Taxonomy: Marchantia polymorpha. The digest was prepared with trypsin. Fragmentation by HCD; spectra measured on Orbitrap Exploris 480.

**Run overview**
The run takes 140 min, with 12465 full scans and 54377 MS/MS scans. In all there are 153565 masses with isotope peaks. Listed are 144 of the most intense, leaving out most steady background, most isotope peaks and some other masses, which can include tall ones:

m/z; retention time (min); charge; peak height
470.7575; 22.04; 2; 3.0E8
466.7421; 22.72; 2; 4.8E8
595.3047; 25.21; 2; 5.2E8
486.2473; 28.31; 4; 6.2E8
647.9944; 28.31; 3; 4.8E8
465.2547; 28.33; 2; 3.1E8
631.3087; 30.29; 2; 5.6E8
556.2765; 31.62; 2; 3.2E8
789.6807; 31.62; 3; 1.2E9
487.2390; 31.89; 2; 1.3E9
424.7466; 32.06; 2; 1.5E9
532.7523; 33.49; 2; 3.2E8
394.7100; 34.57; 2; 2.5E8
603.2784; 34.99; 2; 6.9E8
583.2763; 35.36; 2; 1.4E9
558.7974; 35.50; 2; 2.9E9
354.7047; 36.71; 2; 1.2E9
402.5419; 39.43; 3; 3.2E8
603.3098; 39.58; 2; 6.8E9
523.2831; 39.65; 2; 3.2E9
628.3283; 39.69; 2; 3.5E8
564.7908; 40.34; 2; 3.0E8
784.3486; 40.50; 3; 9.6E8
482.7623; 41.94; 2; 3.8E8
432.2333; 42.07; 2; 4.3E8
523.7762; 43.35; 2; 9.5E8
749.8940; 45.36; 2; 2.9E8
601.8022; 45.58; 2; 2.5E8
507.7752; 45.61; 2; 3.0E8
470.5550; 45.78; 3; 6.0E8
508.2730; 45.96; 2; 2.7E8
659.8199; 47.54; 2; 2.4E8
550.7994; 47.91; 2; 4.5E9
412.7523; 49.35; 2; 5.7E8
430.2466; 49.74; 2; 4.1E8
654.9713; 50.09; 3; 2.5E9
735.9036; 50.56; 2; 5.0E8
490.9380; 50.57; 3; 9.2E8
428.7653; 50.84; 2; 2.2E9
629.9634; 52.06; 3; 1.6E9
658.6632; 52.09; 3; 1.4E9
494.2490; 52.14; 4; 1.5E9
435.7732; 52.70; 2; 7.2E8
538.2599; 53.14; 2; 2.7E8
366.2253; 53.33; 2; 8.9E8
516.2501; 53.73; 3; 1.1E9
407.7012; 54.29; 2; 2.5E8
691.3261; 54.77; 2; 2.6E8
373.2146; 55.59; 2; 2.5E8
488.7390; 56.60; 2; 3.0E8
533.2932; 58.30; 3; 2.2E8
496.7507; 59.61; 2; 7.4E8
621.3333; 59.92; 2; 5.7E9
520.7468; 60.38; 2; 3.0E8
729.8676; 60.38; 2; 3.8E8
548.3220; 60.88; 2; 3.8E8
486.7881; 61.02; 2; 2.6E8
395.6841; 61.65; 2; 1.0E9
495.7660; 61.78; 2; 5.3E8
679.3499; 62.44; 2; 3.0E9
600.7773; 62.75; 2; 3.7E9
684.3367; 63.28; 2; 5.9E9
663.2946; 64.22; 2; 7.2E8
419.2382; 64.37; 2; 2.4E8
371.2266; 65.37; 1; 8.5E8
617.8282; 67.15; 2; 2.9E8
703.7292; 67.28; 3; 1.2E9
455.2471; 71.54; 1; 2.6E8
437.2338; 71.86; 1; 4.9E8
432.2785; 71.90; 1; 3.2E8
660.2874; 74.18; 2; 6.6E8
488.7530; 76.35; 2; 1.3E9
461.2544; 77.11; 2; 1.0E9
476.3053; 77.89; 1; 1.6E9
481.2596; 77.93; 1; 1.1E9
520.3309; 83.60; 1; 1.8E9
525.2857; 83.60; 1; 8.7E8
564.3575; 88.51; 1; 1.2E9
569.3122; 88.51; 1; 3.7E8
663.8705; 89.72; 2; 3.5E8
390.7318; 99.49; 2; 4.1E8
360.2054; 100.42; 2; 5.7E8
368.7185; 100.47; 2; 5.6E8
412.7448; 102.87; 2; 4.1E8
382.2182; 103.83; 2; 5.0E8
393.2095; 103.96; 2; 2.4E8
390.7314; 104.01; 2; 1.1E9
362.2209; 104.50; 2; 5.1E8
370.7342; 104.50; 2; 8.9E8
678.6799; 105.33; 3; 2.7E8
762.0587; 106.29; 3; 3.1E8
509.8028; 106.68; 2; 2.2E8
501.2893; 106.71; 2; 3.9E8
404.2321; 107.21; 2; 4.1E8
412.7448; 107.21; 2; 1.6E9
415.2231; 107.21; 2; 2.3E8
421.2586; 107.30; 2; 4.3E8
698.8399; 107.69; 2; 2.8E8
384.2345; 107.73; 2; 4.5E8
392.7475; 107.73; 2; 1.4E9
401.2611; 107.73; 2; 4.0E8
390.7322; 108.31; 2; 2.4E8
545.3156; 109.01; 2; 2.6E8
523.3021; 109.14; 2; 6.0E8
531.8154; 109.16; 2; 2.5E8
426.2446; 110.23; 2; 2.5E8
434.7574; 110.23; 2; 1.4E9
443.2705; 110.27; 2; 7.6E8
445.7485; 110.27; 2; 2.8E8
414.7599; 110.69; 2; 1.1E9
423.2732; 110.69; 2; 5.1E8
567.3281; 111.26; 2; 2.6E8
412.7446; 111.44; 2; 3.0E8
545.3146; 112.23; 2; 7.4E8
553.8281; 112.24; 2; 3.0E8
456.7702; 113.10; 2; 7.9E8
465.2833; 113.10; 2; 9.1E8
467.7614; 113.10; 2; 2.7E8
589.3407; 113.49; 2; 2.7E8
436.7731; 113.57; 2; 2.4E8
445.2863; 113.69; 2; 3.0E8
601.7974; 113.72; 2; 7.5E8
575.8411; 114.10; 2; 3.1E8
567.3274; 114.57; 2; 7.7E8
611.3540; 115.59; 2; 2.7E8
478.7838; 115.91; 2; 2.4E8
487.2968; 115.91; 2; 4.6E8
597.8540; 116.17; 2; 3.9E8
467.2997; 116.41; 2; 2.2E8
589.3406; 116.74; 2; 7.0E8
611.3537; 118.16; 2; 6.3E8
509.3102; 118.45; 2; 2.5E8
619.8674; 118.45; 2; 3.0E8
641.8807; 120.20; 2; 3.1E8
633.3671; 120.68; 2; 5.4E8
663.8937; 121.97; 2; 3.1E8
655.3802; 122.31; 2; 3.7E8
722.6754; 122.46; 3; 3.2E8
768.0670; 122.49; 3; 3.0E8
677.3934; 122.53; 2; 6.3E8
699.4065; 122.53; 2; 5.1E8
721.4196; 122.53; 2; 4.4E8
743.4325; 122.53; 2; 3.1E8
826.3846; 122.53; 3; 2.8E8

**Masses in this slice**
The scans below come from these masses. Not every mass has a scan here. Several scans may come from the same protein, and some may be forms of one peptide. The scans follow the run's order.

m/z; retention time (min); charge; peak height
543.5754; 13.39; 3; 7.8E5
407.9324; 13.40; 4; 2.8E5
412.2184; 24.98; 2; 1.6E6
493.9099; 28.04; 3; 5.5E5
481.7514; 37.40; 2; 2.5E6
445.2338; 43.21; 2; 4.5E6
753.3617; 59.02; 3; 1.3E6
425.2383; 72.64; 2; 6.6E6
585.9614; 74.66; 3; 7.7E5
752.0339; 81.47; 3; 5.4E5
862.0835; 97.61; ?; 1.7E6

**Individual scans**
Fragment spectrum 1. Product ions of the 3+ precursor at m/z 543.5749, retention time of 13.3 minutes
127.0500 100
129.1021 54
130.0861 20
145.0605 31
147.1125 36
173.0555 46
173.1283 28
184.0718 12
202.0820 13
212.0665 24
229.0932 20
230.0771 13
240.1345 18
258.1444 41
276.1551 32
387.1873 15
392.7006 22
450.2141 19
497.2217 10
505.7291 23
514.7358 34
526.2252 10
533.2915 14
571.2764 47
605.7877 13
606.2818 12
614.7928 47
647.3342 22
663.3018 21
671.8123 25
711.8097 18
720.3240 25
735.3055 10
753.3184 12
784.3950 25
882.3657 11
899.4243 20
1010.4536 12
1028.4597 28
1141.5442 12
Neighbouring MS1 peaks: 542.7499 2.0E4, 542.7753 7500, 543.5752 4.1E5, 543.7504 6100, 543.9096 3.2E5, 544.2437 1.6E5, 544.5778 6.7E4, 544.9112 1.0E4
Assignment: GDNNSLEDHNKEEK, 99%
From: Kinesin motor domain-containing protein (AXG93_3789s1140, A0A176WFF7)
Fragment annotation: 129.1021 (y1-18), 614.7928 (y10^2), 571.2764 (y9^2), 173.0555 (b2), 258.1444 (y2-18), 147.1125 (y1), 514.7358 (y8^2), 276.1551 (y2), 145.0605 (a2), 1028.4597 (y8), 784.3950 (y6), 720.3240 (y12-17^2), 671.8123 (y11^2), 505.7291 (y8-18^2), 647.3342 (y5), 392.7006 (y6^2), 663.3018 (y11-17^2), 229.0932 (internal NN), 899.4243 (y7), 130.0861 (y1-17), 450.2141 (y7^2), 387.1873 (y3-18), 533.2915 (y4), 230.0771 (internal DN), 605.7877 (y10-18^2), 202.0820 (internal NS), 606.2818 (y10-17^2), 1010.4536 (y8-18), 1141.5442 (y9), 184.0718 (internal NS-18)

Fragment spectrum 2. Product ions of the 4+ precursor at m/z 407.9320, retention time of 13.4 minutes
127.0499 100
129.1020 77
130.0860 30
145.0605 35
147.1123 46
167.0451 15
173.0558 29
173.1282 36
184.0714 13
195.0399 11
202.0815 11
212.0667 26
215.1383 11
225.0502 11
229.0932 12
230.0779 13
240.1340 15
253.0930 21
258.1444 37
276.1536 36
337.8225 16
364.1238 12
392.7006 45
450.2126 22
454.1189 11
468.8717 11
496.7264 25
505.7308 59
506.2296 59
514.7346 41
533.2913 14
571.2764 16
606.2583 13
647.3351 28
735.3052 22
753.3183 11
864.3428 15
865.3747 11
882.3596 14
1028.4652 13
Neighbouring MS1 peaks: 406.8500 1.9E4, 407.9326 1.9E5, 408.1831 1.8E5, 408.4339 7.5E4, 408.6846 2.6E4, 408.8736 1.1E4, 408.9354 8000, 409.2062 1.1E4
The same neutral mass as scan 1, at another charge and at about the same time. Shared peaks include that scan's y2, y4, y5, y6^2, y7^2, y8, y8^2 and y9^2.
Assignment: GDNNSLEDHNKEEK, 99%
From: Kinesin motor domain-containing protein (AXG93_3789s1140, A0A176WFF7)
Fragment annotation: 129.1020 (y1-18), 506.2296 (y8-18^2 iso1), 505.7308 (y8-18^2), 147.1123 (y1), 392.7006 (y6^2), 514.7346 (y8^2), 258.1444 (y2-18), 276.1536 (y2), 145.0605 (a2), 130.0860 (y1-17), 173.0558 (b2), 647.3351 (y5), 450.2126 (y7^2), 253.0930 (internal DH), 571.2764 (y9^2), 533.2913 (y4), 184.0714 (internal NS-18), 1028.4652 (y8), 230.0779 (internal DN), 229.0932 (internal NN), 202.0815 (internal NS)

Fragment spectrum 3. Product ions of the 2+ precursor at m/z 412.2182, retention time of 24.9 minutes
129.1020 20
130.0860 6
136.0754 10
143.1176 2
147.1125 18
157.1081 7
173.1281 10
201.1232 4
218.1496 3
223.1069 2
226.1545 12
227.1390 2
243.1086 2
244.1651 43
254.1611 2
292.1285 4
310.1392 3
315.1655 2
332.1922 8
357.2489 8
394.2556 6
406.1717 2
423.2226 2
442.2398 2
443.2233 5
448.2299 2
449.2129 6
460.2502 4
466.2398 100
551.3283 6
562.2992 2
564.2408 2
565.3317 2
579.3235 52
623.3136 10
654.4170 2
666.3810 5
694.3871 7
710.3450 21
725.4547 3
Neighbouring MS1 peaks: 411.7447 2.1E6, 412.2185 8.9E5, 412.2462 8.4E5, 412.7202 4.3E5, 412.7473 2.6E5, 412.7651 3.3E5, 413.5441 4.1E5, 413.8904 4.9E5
Assignment: LSYQNAK, 99%
From: Kinesin motor domain-containing protein (AXG93_3789s1140, A0A176WFF7)
Fragment annotation: 710.3450 (y6), 129.1020 (y1-18), 147.1125 (y1), 623.3136 (y5), 136.0754 (imm(Y)), 173.1281 (a2), 332.1922 (y3), 130.0860 (y1-17), 443.2233 (y4-17), 460.2502 (y4), 201.1232 (b2), 218.1496 (y2), 442.2398 (y4-18), 315.1655 (y3-17), 406.1717 (internal YQN)
Probably co-isolated: RPPDLPK, charge 2, m/z 411.74; its peaks: 244.1651 (y2), 254.1611 (b2), 357.2489 (y3), 466.2398 (b4), 579.3235 (b5), 666.3810 (y6)

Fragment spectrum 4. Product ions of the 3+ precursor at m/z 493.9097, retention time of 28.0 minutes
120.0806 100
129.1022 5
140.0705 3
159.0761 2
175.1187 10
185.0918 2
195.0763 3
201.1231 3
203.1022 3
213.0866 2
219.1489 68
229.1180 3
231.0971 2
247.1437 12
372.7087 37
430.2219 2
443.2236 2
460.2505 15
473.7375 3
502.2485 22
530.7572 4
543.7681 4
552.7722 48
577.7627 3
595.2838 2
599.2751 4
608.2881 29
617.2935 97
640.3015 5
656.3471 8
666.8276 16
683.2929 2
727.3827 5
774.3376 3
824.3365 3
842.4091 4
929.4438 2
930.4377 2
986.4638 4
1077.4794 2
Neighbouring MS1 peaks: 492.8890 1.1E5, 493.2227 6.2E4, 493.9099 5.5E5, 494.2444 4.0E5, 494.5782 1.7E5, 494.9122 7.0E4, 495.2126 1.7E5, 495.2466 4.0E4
Assignment: FVETGSDAGRPTSR, 99%
From: Kinesin motor domain-containing protein (AXG93_3789s1140, A0A176WFF7)
Fragment annotation: 120.0806 (imm(F)), 617.2935 (y12^2), 219.1489 (a2), 552.7722 (y11^2), 372.7087 (y7^2), 608.2881 (y12-18^2), 502.2485 (y10^2), 666.8276 (y13^2), 460.2505 (y4), 247.1437 (b2), 175.1187 (y1), 656.3471 (y6-17), 727.3827 (y7-17), 842.4091 (y8-17), 986.4638 (y10-17), 543.7681 (y11-18^2), 201.1231 (internal VE-28), 203.1022 (internal ET-28), 229.1180 (internal VE), 473.7375 (y9^2), 443.2236 (y4-17), 159.0761 (internal TG), 213.0866 (internal ET-18), 929.4438 (y9-17), 231.0971 (internal ET), 430.2219 (y8^2)

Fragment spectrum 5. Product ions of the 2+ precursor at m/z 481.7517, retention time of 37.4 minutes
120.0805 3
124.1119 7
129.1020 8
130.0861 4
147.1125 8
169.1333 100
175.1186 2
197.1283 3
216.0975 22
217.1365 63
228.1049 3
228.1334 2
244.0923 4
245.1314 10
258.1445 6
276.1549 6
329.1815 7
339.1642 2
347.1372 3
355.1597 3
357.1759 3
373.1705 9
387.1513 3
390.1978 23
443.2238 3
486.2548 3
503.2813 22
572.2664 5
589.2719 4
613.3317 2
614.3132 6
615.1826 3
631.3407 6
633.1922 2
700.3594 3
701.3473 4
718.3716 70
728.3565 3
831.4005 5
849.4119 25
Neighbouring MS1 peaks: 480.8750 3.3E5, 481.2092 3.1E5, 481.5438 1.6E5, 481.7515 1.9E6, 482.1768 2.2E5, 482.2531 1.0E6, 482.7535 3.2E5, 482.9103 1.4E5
Assignment: LMSQLNEK, 99%
From: Kinesin motor domain-containing protein (AXG93_3789s1140, A0A176WFF7)
Fragment annotation: 718.3716 (y6), 217.1365 (a2), 849.4119 (y7), 390.1978 (y3), 216.0975 (internal SQ), 503.2813 (y4), 245.1314 (b2), 373.1705 (y3-17), 147.1125 (y1), 129.1020 (y1-18), 329.1815 (internal SQL), 276.1549 (y2), 614.3132 (y5-17), 258.1445 (y2-18), 631.3407 (y5), 831.4005 (y7-18), 701.3473 (y6-17), 130.0861 (y1-17), 244.0923 (internal NE), 486.2548 (y4-17), 357.1759 (internal LNE), 700.3594 (y6-18), 443.2238 (internal SQLN), 347.1372 (internal MSQ), 228.1334 (internal LN), 339.1642 (internal LNE-18), 613.3317 (y5-18)

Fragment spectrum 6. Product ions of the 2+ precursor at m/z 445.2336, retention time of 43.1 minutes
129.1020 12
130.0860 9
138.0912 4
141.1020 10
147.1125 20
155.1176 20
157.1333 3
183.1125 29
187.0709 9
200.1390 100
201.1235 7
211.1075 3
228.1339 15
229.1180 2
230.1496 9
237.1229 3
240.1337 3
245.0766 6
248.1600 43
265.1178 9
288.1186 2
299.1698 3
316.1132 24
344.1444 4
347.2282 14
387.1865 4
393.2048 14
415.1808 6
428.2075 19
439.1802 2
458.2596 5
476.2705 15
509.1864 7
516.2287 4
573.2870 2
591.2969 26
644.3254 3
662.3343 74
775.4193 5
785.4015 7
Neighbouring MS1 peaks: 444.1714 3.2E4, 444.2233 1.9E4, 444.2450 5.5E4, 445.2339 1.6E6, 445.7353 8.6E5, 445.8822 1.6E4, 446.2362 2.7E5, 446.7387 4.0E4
Assignment: NLADEVTK, 99%
From: Kinesin motor domain-containing protein (AXG93_3789s1140, A0A176WFF7)
Fragment annotation: 200.1390 (a2), 662.3343 (y6), 248.1600 (y2), 183.1125 (internal VT-18), 591.2969 (y5), 316.1132 (internal ADE), 147.1125 (y1), 476.2705 (y4), 228.1339 (b2), 347.2282 (y3), 129.1020 (y1-18), 187.0709 (internal AD), 130.0860 (y1-17), 230.1496 (y2-18), 201.1235 (internal VT), 415.1808 (internal ADEV), 245.0766 (internal DE), 775.4193 (y7), 458.2596 (y4-18), 344.1444 (internal DEV), 211.1075 (b2-17), 644.3254 (y6-18), 299.1698 (b3), 229.1180 (internal EV), 573.2870 (y5-18)

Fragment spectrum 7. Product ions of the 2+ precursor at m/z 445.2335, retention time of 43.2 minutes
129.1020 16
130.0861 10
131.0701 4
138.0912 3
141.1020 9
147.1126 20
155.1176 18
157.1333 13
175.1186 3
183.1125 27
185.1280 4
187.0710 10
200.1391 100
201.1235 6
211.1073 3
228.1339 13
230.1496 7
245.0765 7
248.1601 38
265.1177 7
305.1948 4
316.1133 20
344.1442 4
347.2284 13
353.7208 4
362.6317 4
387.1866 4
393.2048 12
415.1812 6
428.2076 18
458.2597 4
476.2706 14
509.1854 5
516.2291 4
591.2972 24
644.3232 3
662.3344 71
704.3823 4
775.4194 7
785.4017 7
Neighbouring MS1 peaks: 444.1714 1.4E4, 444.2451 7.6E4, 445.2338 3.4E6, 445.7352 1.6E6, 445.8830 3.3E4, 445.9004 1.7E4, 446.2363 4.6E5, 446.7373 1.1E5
Same precursor as scan 6 and at about the same time. Shared peaks include that scan's b2, y1, y2, y3, y4, y5, y6 and y7.
Assignment: NLADEVTK, 99%
From: Kinesin motor domain-containing protein (AXG93_3789s1140, A0A176WFF7)
Fragment annotation: 200.1391 (a2), 662.3344 (y6), 248.1601 (y2), 183.1125 (internal VT-18), 591.2972 (y5), 316.1133 (internal ADE), 147.1126 (y1), 129.1020 (y1-18), 476.2706 (y4), 347.2284 (y3), 228.1339 (b2), 157.1333 (internal LA-28), 187.0710 (internal AD), 130.0861 (y1-17), 230.1496 (y2-18), 775.4194 (y7), 245.0765 (internal DE), 201.1235 (internal VT), 415.1812 (internal ADEV), 458.2597 (y4-18), 185.1280 (internal LA), 344.1442 (internal DEV), 211.1073 (b2-17), 644.3232 (y6-18)

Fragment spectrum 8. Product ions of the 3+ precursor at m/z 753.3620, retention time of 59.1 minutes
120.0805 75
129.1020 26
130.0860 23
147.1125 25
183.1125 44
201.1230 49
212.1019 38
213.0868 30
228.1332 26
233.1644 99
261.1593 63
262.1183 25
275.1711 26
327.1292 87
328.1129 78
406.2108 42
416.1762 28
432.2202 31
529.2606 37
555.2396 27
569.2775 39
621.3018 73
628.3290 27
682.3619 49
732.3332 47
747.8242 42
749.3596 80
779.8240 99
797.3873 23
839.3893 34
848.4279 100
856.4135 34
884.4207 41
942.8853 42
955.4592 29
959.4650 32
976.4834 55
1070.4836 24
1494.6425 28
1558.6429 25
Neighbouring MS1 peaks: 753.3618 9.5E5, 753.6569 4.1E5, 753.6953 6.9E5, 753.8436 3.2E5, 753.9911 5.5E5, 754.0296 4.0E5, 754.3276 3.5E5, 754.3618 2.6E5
Assignment: LSEQAVNNPDDVQVQSQMQK, 99%
From: Kinesin motor domain-containing protein (AXG93_3789s1140, A0A176WFF7)
Fragment annotation: 848.4279 (y7), 327.1292 (internal NPD), 749.3596 (y6), 328.1129 (internal PDD), 621.3018 (y5), 976.4834 (y8), 201.1230 (b2), 732.3332 (y6-17), 183.1125 (b2-18), 406.2108 (y3), 212.1019 (internal NP), 529.2606 (b5), 856.4135 (b8), 839.3893 (b8-17), 959.4650 (y8-17), 213.0868 (internal PD), 416.1762 (internal SEQA), 555.2396 (internal PDDVQ), 628.3290 (b6), 129.1020 (y1-18), 275.1711 (y2), 228.1332 (internal VQ), 147.1125 (y1), 130.0860 (y1-17)

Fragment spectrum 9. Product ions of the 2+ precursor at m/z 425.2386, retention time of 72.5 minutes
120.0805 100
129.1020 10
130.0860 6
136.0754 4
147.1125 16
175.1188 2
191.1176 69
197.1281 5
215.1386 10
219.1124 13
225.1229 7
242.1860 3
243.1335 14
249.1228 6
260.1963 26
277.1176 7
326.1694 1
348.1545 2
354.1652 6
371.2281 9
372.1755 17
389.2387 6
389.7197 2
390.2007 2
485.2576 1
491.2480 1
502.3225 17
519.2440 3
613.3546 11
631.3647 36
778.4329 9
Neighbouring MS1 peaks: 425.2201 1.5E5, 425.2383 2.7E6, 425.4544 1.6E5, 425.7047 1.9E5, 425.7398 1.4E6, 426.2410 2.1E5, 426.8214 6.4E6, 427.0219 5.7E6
Assignment: AFELEIK, 99%
From: Kinesin motor domain-containing protein (AXG93_3789s1140, A0A176WFF7)
Fragment annotation: 120.0805 (imm(F)), 191.1176 (a2), 631.3647 (y5), 260.1963 (y2), 372.1755 (internal ELE), 502.3225 (y4), 147.1125 (y1), 243.1335 (internal EL), 219.1124 (b2), 613.3546 (y5-18), 129.1020 (y1-18), 215.1386 (internal EL-28), 778.4329 (y6), 371.2281 (y3-18), 277.1176 (internal FE), 225.1229 (internal EL-18), 389.2387 (y3), 249.1228 (internal FE-28), 354.1652 (internal ELE-18), 130.0860 (y1-17), 519.2440 (internal FELE), 242.1860 (y2-18), 390.2007 (internal FEL), 348.1545 (b3), 389.7197 (y6^2), 485.2576 (internal ELEI)

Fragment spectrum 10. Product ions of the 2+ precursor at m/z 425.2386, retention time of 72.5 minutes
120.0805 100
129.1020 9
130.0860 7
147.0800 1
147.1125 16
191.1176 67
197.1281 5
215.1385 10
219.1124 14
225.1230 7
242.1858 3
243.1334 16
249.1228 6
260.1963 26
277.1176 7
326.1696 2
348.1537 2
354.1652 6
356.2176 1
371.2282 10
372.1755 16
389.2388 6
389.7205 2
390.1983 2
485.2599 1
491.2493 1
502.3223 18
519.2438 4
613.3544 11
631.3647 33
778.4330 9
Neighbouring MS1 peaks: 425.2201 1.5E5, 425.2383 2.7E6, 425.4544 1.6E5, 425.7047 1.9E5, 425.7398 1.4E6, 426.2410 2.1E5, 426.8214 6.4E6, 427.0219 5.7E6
Same precursor as scan 9 and at about the same time. Recurring here: that scan's b3, y1, y2, y3, y4, y5, y6 and y6^2.
Assignment: AFELEIK, 99%
From: Kinesin motor domain-containing protein (AXG93_3789s1140, A0A176WFF7)
Fragment annotation: 120.0805 (imm(F)), 191.1176 (a2), 631.3647 (y5), 260.1963 (y2), 502.3223 (y4), 372.1755 (internal ELE), 147.1125 (y1), 243.1334 (internal EL), 219.1124 (b2), 613.3544 (y5-18), 215.1385 (internal EL-28), 371.2282 (y3-18), 778.4330 (y6), 129.1020 (y1-18), 277.1176 (internal FE), 130.0860 (y1-17), 225.1230 (internal EL-18), 354.1652 (internal ELE-18), 249.1228 (internal FE-28), 389.2388 (y3), 519.2438 (internal FELE), 242.1858 (y2-18), 390.1983 (internal FEL), 348.1537 (b3), 389.7205 (y6^2), 485.2599 (internal ELEI), 356.2176 (internal LEI)

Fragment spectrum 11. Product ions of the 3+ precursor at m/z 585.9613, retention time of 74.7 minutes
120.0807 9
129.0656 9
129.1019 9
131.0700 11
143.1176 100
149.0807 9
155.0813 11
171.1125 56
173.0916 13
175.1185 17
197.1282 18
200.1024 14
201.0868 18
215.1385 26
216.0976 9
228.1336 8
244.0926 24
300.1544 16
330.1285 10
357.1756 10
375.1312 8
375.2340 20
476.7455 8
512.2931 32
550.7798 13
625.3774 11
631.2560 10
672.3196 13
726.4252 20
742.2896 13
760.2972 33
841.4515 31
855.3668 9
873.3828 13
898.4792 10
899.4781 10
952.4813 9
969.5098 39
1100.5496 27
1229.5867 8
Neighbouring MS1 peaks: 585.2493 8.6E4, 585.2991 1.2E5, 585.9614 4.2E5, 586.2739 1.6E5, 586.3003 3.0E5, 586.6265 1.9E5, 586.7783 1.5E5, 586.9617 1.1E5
Assignment: AVEINEMQDTIHSLR, 99%
From: Kinesin motor domain-containing protein (AXG93_3789s1140, A0A176WFF7)
Fragment annotation: 143.1176 (a2), 171.1125 (b2), 969.5098 (y8), 512.2931 (y4), 841.4515 (y7), 1100.5496 (y9), 215.1385 (internal TI), 244.0926 (internal NE), 726.4252 (y6), 375.2340 (y3), 197.1282 (internal TI-18), 175.1185 (y1), 300.1544 (b3), 550.7798 (y9^2), 672.3196 (y11^2), 625.3774 (y5), 357.1756 (internal EIN), 216.0976 (internal NE-28), 952.4813 (y8-17), 228.1336 (internal IN), 476.7455 (y8-17^2), 1229.5867 (y10), 375.1312 (internal NEM)

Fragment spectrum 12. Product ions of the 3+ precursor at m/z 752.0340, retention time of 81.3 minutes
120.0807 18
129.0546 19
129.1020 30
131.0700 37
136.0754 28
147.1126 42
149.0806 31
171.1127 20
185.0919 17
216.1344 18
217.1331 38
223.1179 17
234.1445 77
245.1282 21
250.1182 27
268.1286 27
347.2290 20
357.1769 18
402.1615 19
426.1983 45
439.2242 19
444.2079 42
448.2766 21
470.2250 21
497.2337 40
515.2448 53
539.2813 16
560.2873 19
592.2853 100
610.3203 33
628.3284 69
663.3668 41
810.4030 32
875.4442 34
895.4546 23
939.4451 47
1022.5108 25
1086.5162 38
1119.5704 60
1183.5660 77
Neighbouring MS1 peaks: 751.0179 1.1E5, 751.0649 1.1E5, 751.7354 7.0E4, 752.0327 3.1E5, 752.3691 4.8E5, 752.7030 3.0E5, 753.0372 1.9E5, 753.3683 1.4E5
Assignment: IGSADALPSTASPFEM(+15.99)SQTISK, 99%
From: Kinesin motor domain-containing protein (AXG93_3789s1140, A0A176WFF7)
Fragment annotation: 592.2853 (y10^2), 1183.5660 (y10), 234.1445 (y2), 628.3284 (b7), 1119.5704 (y10-64), 515.2448 (b6), 939.4451 (y8), 426.1983 (b5-18), 444.2079 (b5), 147.1126 (y1), 663.3668 (y6), 497.2337 (b6-18), 1086.5162 (y9), 217.1331 (internal PF-28), 875.4442 (y8-64), 610.3203 (b7-18), 810.4030 (y7), 129.1020 (y1-18), 1022.5108 (y9-64), 895.4546 (b10-18), 448.2766 (y4), 470.2250 (y8^2), 245.1282 (internal PF), 171.1127 (b2), 347.2290 (y3), 560.2873 (y10-64^2), 120.0807 (imm(F)), 216.1344 (y2-18), 357.1769 (internal PSTA), 185.0919 (internal PS)

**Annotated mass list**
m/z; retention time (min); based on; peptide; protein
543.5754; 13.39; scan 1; GDNNSLEDHNKEEK; Kinesin motor domain-containing protein (A0A176WFF7)
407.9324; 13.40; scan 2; GDNNSLEDHNKEEK; Kinesin motor domain-containing protein (A0A176WFF7)
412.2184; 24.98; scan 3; LSYQNAK; Kinesin motor domain-containing protein (A0A176WFF7)
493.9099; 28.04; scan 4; FVETGSDAGRPTSR; Kinesin motor domain-containing protein (A0A176WFF7)
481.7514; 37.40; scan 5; LMSQLNEK; Kinesin motor domain-containing protein (A0A176WFF7)
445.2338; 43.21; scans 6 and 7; NLADEVTK; Kinesin motor domain-containing protein (A0A176WFF7)
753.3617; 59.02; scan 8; LSEQAVNNPDDVQVQSQMQK; Kinesin motor domain-containing protein (A0A176WFF7)
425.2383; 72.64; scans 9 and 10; AFELEIK; Kinesin motor domain-containing protein (A0A176WFF7)
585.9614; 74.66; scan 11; AVEINEMQDTIHSLR; Kinesin motor domain-containing protein (A0A176WFF7)
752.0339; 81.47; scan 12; IGSADALPSTASPFEM(+15.99)SQTISK; Kinesin motor domain-containing protein (A0A176WFF7)
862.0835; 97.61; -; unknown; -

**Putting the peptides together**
- Scans 1, 2, 3, 4, 5, 6, 7, 8, 9, 10, 11 and 12: 9 peptides of Kinesin motor domain-containing protein (AXG93_3789s1140, A0A176WFF7). These scans cover residues 601-614, 740-759, 778-814, 829-843, 885-898 and 981-995 of its 1335 residues.